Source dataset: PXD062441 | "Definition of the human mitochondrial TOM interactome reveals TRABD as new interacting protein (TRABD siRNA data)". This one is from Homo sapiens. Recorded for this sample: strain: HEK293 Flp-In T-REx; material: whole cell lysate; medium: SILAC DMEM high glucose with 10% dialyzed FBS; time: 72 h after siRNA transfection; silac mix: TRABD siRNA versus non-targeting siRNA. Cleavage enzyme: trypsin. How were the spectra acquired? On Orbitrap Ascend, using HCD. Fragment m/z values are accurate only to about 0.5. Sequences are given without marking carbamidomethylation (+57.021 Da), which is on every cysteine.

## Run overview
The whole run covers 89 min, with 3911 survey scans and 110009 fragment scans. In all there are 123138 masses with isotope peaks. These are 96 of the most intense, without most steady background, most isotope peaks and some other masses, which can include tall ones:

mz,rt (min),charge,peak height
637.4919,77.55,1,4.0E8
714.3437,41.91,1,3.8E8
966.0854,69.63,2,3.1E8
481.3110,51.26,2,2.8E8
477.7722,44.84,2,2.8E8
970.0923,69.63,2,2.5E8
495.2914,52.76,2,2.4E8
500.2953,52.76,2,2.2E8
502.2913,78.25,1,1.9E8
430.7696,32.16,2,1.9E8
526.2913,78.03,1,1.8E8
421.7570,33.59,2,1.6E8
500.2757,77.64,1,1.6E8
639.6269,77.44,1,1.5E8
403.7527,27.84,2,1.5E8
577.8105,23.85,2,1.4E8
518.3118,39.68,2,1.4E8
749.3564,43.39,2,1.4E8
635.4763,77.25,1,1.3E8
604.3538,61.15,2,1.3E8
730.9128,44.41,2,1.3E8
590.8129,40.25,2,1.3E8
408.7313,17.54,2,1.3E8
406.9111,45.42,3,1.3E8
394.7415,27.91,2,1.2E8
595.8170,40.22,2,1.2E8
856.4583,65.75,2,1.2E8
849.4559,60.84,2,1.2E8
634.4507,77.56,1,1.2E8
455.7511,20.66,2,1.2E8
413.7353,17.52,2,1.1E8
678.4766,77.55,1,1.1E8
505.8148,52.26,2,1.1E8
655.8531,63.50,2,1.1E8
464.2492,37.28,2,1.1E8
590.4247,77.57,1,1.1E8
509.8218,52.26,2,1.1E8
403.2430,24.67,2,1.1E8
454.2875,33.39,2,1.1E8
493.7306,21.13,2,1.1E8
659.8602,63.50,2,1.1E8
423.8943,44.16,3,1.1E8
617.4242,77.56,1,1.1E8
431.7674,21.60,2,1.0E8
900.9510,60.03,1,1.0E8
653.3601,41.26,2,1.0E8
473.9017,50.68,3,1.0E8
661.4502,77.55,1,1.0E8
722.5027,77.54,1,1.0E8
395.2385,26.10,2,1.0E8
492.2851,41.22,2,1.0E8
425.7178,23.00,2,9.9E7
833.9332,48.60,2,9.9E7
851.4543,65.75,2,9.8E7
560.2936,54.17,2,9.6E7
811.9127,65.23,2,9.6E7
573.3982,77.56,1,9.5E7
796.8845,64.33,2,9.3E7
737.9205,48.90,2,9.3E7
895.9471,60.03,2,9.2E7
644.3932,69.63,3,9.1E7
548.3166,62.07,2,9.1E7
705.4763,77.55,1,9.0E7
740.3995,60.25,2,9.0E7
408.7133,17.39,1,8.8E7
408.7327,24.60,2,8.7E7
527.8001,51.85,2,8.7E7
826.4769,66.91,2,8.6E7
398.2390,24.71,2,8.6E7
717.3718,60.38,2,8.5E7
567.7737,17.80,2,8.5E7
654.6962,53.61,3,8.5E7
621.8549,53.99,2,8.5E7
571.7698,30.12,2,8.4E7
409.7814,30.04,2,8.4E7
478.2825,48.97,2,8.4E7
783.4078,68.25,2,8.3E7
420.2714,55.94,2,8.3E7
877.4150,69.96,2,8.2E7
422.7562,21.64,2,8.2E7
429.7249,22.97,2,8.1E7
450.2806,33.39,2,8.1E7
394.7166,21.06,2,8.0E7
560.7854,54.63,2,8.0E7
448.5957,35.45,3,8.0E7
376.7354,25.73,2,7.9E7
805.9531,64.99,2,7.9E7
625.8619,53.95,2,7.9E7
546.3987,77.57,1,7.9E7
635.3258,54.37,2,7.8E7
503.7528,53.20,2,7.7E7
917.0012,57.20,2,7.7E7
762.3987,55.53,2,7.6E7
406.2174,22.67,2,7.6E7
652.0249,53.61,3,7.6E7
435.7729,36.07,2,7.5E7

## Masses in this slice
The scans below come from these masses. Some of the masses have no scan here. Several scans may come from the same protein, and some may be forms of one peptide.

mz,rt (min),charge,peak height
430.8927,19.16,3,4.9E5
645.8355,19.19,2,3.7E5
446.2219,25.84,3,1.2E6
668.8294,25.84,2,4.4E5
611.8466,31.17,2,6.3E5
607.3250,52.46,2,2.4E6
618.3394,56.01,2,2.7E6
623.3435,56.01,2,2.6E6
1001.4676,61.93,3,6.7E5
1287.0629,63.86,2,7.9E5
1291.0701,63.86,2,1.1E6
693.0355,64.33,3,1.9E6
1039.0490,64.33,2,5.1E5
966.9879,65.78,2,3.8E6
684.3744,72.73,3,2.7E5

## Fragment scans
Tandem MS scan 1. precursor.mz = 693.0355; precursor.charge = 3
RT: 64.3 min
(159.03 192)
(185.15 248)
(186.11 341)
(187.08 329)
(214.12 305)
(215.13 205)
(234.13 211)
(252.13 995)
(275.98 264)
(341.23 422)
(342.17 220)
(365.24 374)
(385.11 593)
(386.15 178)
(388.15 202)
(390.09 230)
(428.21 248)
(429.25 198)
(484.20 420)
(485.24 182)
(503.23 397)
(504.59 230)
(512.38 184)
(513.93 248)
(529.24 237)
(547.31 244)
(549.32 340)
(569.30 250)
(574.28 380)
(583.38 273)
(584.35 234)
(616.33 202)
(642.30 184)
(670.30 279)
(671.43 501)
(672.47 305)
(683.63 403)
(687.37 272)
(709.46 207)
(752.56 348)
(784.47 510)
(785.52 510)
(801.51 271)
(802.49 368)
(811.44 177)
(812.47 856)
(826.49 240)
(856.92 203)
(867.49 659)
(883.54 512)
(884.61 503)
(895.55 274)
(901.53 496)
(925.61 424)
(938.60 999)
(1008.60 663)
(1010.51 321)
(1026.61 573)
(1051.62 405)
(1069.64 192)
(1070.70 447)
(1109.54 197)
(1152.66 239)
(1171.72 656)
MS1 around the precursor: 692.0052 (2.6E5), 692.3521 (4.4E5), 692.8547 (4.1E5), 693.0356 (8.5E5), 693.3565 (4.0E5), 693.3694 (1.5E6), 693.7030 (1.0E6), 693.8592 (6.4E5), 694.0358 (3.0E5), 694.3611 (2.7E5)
First choice: K(+8.01)FLDGNELTLADCNLLPK(+8.01)
Assignment confidence: 0.99
Ions assigned:
y2 252.13
y3 365.24
b4 512.38
b9 2+ 513.93
b5 569.30
p-H2O 3+ 687.37
y6 752.56
b7 812.47
b15 2+ 856.92
y7 867.49
b8 925.61
y8 938.60
b9 1026.61
y9 1051.62
y10 1152.66

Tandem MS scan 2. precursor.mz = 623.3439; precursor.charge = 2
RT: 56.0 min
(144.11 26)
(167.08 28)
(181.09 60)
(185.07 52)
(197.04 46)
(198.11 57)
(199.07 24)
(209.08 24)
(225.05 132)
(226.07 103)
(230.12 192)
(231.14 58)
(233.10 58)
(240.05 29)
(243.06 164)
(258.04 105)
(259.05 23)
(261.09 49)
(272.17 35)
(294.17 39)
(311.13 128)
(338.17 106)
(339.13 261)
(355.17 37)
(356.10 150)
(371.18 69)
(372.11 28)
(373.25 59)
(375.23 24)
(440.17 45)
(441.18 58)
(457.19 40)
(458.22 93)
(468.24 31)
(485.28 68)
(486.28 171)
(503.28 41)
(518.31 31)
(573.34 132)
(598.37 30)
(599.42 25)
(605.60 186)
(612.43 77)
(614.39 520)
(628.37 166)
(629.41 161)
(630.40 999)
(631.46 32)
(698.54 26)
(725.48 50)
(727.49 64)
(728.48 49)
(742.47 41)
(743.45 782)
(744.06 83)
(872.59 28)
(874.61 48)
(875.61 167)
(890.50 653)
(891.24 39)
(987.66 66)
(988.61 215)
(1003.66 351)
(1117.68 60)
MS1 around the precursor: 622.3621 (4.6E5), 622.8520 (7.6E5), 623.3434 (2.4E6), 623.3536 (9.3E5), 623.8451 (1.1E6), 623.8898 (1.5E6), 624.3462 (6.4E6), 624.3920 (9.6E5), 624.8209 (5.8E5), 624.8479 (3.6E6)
First choice: QNLFLGSLTSR(+10.01)
Assignment confidence: 0.99
Ions assigned:
y1-H2O 167.08
y1 185.07
b2-H2O 225.05
b2 243.06
y2 272.17
b3-H2O 338.17
b3-NH3 339.13
y3-H2O 355.17
b3 or y3-NH3 356.10
y3 373.25
y4-H2O 468.24
b4-H2O 485.28
y4 or b4-NH3 486.28
b4 503.28
y5 573.34
b5-H2O 598.37
y6-H2O 612.43
p-H2O 2+ 614.39
y6 630.40
y6 13C 631.46
y7-H2O 725.48
b7-H2O 742.47
y7 743.45
y8-H2O 872.59
y8 890.50
y9 1003.66
y10 1117.68

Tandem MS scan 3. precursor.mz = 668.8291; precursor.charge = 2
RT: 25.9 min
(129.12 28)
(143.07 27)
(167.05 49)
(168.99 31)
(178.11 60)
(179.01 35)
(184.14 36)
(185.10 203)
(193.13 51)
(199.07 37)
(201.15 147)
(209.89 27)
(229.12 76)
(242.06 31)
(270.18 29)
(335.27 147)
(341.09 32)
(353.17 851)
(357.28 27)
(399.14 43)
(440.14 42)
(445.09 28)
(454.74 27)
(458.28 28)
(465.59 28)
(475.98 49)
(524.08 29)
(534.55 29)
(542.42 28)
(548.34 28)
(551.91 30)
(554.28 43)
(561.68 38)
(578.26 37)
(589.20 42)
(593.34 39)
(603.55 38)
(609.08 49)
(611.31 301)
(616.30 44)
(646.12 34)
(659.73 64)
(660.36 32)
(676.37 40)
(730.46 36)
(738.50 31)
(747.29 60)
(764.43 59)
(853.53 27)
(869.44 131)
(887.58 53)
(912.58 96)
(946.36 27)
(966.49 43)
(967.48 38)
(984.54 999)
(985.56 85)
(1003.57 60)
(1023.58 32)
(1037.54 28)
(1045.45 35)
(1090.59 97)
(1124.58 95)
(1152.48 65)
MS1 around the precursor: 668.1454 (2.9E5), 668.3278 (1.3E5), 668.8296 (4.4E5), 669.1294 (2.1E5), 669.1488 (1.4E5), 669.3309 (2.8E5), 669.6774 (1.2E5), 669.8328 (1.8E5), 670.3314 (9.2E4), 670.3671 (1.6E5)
First choice: DISCLNR(+10.01)DPAR(+10.01)
Assignment confidence: 0.99
Ions assigned:
y1-H2O 167.05
y1 185.10
a2 201.15
b2 229.12
y3-H2O 335.27
y3 353.17
b4-H2O 458.28
b5 589.20
y10 2+ 611.31
y5-H2O 616.30
y6-H2O 730.46
b7 869.44
b8-H2O 966.49
b8 984.54
b8 13C 985.56
y8-H2O 1003.57
y9-H2O 1090.59
a10 1124.58
b10 1152.48

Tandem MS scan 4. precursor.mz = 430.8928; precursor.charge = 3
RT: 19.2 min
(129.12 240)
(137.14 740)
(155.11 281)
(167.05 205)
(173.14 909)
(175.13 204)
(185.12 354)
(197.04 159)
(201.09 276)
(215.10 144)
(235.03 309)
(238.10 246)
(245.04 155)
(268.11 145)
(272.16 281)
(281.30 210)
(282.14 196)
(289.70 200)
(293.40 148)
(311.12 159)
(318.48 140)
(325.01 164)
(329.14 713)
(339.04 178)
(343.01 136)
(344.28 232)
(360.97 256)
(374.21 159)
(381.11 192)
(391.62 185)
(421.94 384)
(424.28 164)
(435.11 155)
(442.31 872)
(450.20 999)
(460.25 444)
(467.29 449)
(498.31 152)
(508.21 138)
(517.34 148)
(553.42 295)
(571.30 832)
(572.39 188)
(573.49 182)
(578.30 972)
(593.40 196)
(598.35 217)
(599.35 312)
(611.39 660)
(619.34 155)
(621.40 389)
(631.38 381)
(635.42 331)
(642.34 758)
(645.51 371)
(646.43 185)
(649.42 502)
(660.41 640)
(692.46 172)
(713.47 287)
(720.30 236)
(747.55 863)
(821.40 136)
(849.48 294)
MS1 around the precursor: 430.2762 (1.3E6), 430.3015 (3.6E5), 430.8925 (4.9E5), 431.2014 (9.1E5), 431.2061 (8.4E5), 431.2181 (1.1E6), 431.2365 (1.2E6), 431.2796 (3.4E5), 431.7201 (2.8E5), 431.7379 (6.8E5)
First choice: R(+10.01)APDQAAEIGSR(+10.01)
Assignment confidence: 0.99
Ions assigned:
y1 185.12
b2 238.10
y2 272.16
b5 2+ 289.70
y3 329.14
b7 2+ 360.97
y4-H2O 424.28
y4 442.31
b4 450.20
y5 571.30
y5 13C 572.39
b5 578.30
y6 642.34
b6 649.42
y7 713.47
b7 720.30
b8 849.48

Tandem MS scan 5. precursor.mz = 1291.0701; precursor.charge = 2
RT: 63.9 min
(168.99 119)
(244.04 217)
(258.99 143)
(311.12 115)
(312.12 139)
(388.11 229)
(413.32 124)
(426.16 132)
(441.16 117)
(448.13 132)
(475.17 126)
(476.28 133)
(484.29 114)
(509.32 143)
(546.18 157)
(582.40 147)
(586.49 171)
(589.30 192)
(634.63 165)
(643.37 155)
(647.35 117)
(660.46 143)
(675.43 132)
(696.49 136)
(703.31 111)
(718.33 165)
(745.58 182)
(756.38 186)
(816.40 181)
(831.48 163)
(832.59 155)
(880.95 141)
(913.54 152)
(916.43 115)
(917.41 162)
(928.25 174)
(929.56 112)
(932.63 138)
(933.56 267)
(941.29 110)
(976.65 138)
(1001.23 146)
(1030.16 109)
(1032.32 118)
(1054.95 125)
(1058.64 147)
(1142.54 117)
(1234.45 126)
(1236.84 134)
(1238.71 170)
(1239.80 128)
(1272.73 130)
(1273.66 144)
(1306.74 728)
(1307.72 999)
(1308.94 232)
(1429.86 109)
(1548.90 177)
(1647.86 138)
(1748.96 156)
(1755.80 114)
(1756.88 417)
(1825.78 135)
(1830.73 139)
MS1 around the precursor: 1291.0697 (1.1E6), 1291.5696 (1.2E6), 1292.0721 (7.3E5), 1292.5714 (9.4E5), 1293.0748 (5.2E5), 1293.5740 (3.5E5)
First choice: EEFASTCPDDEEIELAYEQVAK(+8.01)
Assignment confidence: 0.90
Ions assigned:
b2 258.99
b3-H2O 388.11
b5-H2O 546.18
y5 582.40
b6-H2O 647.35
y6 745.58
y7 816.40
y8 929.56
y9 1058.64
y12 1429.86
y15 1756.88

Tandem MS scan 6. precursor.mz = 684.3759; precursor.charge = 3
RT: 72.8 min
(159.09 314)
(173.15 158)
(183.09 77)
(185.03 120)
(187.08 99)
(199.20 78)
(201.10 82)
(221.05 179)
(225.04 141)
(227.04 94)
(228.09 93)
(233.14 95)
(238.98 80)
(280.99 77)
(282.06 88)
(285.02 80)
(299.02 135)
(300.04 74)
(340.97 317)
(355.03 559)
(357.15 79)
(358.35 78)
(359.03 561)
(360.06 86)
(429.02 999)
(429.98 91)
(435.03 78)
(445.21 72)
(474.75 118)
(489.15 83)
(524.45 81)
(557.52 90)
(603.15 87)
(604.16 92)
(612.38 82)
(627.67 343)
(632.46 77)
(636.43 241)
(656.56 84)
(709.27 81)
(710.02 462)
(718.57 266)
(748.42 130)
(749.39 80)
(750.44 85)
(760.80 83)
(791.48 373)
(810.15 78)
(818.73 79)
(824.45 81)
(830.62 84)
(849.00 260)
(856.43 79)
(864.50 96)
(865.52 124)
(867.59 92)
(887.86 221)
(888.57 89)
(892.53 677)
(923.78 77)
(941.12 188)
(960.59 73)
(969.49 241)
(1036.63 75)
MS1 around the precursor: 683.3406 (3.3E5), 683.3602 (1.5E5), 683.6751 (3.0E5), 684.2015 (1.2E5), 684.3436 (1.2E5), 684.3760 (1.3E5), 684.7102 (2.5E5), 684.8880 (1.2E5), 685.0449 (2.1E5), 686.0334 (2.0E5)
First choice: LGPSDYFGEIALLLNR(+10.01)PR(+10.01)
Assignment confidence: 0.99
Ions assigned:
y1 185.03
y2 282.06
b4 355.03
b9-H2O 2+ 474.75
y16 3+ or y11-H2O 2+ 627.67
b12 2+ 632.46
y11 2+ 636.43
y12 2+ 710.02
y13 2+ 791.48
y14 2+ 849.00
y15 2+ 892.53
y16 2+ 941.12
y17-H2O 2+ 960.59
y17 2+ 969.49

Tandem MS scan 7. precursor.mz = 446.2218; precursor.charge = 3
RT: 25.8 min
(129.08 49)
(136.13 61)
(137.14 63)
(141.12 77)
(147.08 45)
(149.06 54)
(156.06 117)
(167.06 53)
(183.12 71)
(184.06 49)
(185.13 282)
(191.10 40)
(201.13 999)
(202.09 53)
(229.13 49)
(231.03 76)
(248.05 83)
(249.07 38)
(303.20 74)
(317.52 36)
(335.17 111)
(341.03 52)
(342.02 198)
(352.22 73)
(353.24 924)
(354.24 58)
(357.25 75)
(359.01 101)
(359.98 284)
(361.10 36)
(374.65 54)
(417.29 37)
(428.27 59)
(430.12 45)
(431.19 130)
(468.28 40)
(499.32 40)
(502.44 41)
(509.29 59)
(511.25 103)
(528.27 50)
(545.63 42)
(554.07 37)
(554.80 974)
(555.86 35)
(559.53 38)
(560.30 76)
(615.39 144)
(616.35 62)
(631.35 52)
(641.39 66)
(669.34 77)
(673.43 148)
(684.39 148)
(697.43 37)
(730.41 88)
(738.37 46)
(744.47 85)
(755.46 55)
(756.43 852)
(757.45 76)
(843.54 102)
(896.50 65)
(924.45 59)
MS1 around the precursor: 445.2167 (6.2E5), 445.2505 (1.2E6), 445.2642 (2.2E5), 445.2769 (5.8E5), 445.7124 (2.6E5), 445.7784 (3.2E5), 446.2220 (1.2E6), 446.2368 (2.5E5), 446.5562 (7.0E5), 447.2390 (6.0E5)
Same neutral mass as scan 3, at another charge and at about the same time. Recurring here: scan 3's b2, y1 and y3.
First choice: DISCLNR(+10.01)DPAR(+10.01)
Assignment confidence: 0.99
Ions assigned:
y1 185.13
a2 201.13
b2 229.13
y3-H2O 335.17
y3 353.24
y3 13C 354.24
y7 2+ 431.19
y4 468.28
y8 2+ 511.25
y9 2+ 554.80
y6-H2O 730.41
y7-H2O 843.54

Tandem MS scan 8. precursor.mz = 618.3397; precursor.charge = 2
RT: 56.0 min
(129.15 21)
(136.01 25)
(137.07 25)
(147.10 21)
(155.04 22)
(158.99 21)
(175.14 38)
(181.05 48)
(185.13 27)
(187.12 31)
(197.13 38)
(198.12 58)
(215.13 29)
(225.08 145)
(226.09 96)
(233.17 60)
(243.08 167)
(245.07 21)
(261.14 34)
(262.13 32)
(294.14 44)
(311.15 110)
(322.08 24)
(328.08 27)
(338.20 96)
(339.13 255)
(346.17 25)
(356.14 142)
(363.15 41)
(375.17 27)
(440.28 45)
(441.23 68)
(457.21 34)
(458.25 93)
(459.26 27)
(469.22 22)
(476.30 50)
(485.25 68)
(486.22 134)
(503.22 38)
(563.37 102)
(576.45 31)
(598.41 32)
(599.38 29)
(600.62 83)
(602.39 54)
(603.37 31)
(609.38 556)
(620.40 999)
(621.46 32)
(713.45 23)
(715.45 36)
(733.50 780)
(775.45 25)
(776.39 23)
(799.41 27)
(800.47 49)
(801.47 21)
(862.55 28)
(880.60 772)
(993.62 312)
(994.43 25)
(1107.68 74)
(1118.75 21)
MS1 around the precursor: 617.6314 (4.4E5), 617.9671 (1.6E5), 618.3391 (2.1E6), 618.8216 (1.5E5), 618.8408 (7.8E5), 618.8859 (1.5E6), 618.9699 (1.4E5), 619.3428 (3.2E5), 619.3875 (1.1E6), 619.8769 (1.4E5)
Compared with scan 2, the neutral mass is about 10.01 Da lighter. Recurring here: scan 2's b2 and b4. Shifted by that mass: that scan's y1 to 175.14, y3 to 363.15, y5 to 563.37, y6 to 620.40, y7 to 733.50.
First choice: QNLFLGSLTSR
Assignment confidence: 0.99
Ions assigned:
y1 175.14
a2 215.13
b2-H2O 225.08
b2 243.08
y6 2+ 311.15
b3-H2O 338.20
b3-NH3 339.13
y3-NH3 346.17
b3 356.14
y3 363.15
y4-H2O 458.25
y4 476.30
b4-H2O 485.25
b4-NH3 486.22
b4 503.22
y5 563.37
b5-H2O 598.41
y6-H2O 602.39
p-H2O 2+ 609.38
y6 620.40
y6 13C 621.46
y7-H2O 715.45
y7 733.50
y8-H2O 862.55
y8 880.60
y9 993.62
y9 13C 994.43
y10 1107.68

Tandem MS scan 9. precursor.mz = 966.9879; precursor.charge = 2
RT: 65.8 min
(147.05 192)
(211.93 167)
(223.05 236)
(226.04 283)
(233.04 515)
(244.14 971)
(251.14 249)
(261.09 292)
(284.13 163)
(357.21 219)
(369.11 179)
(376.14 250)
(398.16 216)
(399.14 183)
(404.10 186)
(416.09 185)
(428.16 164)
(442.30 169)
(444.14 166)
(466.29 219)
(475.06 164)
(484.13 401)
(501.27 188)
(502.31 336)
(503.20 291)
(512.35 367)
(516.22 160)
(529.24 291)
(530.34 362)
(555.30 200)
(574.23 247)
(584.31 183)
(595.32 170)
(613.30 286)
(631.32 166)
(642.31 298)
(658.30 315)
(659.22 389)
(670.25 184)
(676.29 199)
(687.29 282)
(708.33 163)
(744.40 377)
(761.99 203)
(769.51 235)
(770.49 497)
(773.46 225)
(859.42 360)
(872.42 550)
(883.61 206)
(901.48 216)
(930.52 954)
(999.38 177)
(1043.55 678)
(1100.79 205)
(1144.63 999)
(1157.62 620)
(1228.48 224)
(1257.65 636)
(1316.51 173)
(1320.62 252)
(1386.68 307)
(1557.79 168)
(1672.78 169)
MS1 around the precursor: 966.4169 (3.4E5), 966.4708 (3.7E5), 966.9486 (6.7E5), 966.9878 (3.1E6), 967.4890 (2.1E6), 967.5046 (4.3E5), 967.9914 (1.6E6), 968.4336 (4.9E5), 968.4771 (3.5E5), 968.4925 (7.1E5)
First choice: FLDGNELTLADCNLLPK
Assignment confidence: 0.99
Ions assigned:
y1 147.05
a2 233.04
y2 244.14
b2 261.09
y3 357.21
b3 376.14
b5-H2O 529.24
y5 584.31
b6-H2O 658.30
b6-NH3 659.22
b6 676.29
y6 744.40
y14-H2O 2+ 770.49
y7 859.42
b8-H2O 872.42
y8 930.52
y9 1043.55
y10 1144.63
y11 1257.65
y12 1386.68
y14 1557.79
y15 1672.78

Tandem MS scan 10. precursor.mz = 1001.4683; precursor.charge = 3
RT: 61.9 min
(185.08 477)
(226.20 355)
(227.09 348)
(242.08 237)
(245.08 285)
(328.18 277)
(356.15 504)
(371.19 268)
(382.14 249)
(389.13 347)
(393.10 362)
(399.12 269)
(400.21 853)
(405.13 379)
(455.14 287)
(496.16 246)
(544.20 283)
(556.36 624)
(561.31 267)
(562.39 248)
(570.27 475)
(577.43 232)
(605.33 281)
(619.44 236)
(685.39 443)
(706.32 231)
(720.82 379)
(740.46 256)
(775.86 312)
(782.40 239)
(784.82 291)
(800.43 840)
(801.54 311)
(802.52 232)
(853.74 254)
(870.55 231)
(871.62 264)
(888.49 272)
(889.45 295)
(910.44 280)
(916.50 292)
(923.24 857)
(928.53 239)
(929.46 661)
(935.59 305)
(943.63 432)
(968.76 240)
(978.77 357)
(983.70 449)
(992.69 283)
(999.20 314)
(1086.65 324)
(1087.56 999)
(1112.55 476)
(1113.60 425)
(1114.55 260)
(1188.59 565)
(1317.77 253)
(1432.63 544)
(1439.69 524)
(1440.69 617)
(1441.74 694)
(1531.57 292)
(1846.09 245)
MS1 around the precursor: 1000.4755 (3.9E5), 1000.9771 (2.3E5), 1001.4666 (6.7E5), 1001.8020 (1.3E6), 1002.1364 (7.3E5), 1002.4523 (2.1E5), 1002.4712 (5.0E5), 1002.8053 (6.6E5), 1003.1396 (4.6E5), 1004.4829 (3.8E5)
First choice: VLDNYLTSPLPEEVDETSAEDEGVSQR(+10.01)
Assignment confidence: 0.99
Ions assigned:
y1 185.08
b3 328.18
y3 400.21
y10 2+ 544.20
y5 556.36
a5 577.43
b5 605.33
y6 685.39
y7-H2O 782.40
y7 800.43
y7 13C 801.54
b8-H2O 888.49
b8-NH3 889.45
y8 929.46
y10 1087.56
y11 1188.59
y12 1317.77
y13 1432.63
y14 1531.57

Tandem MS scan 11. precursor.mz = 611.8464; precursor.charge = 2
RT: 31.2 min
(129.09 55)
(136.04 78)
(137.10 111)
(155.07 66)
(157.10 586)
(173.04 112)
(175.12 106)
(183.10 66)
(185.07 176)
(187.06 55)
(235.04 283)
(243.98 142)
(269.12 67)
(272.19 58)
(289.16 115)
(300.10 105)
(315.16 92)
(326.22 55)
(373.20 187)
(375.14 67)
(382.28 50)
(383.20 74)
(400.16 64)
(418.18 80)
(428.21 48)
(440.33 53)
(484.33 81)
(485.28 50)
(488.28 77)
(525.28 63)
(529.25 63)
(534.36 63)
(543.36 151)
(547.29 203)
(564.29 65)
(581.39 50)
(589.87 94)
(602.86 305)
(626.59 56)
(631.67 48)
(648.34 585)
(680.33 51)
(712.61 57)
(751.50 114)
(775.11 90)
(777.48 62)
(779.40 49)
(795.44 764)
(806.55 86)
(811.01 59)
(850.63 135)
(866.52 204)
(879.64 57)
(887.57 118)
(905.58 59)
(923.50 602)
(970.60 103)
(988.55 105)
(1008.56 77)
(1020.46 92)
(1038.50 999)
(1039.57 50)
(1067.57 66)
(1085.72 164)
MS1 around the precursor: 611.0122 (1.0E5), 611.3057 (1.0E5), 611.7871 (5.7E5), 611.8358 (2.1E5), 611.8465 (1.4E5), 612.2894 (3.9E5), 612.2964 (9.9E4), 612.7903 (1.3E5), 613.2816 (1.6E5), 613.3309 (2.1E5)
First choice: LTEQAVQAINK(+8.01)
Assignment confidence: 0.90
Ions assigned:
y1-H2O 137.10
y1 155.07
a2 187.06
y2 269.12
b3-H2O 326.22
y3 382.28
y8 2+ 440.33
b5-H2O 525.28
b5 543.36
y5-NH3 564.29
y5 581.39
p-H2O 2+ 602.86
y6 680.33
y7 751.50
y8 879.64
y9 1008.56

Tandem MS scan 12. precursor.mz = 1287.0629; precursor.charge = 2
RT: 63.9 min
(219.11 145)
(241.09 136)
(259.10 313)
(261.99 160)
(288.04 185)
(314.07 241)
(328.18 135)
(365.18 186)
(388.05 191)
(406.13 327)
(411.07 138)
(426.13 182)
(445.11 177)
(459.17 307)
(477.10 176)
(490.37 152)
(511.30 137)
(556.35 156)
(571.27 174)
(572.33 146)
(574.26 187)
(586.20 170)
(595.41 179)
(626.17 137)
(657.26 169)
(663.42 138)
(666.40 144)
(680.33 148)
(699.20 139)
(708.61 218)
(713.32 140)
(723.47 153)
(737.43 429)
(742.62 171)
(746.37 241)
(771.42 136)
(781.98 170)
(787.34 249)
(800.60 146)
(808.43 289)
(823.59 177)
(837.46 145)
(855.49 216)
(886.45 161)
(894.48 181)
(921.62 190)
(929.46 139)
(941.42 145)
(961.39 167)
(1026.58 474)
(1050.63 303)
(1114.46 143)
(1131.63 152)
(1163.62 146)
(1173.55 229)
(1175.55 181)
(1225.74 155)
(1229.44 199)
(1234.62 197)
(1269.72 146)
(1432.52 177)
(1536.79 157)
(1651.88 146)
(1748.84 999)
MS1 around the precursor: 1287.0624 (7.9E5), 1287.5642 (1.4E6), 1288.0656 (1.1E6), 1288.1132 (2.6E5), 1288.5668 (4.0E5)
Compared with scan 5, this peptide measures about 8.01 Da lighter. Recurring here: that scan's b2. Moved by the same mass: that scan's y5 to 574.26, y6 to 737.43, y7 to 808.43, y8 to 921.62, y9 to 1050.63.
First choice: EEFASTCPDDEEIELAYEQVAK
Assignment confidence: 0.99
Ions assigned:
b2-H2O 241.09
b2 259.10
b3 406.13
b4-H2O 459.17
b4 477.10
y5-H2O 556.35
y5 574.26
y6 737.43
y7 808.43
y8 921.62
y9 1050.63
y10 1163.62
y13 1536.79
y14 1651.88
y15 1748.84

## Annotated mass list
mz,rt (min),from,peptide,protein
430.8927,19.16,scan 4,R(+10.01)APDQAAEIGSR(+10.01),TIMM50
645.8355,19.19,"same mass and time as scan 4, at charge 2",R(+10.01)APDQAAEIGSR(+10.01),TIMM50
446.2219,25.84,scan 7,DISCLNR(+10.01)DPAR(+10.01),TIMM50
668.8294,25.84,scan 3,DISCLNR(+10.01)DPAR(+10.01),TIMM50
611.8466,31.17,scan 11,LTEQAVQAINK(+8.01),CPPED1
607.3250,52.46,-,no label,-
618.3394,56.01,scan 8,QNLFLGSLTSR,TIMM50
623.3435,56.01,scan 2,QNLFLGSLTSR(+10.01),TIMM50
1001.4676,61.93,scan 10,VLDNYLTSPLPEEVDETSAEDEGVSQR(+10.01),CLIC1
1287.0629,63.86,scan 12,EEFASTCPDDEEIELAYEQVAK,CLIC1
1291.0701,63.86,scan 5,EEFASTCPDDEEIELAYEQVAK(+8.01),CLIC1
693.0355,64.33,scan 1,K(+8.01)FLDGNELTLADCNLLPK(+8.01),CLIC1
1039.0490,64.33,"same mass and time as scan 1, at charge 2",K(+8.01)FLDGNELTLADCNLLPK(+8.01),CLIC1
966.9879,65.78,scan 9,FLDGNELTLADCNLLPK,CLIC1
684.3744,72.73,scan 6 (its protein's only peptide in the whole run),LGPSDYFGEIALLLNR(+10.01)PR(+10.01),PRKAR1B (rests on one peptide)

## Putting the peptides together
- Scans 1, 5, 9, 10 and 12: 4 peptides of Chloride intracellular channel protein 1 (CLIC1, O00299). These scans cover residues 139-183 and 217-238 of its 241 residues.
- Scans 2, 3, 4, 7 and 8: 3 peptides of Mitochondrial import inner membrane translocase subunit TIM50 (TIMM50, Q3ZCQ8). These scans cover residues 32-43, 233-243 and 335-345 of its 353 residues.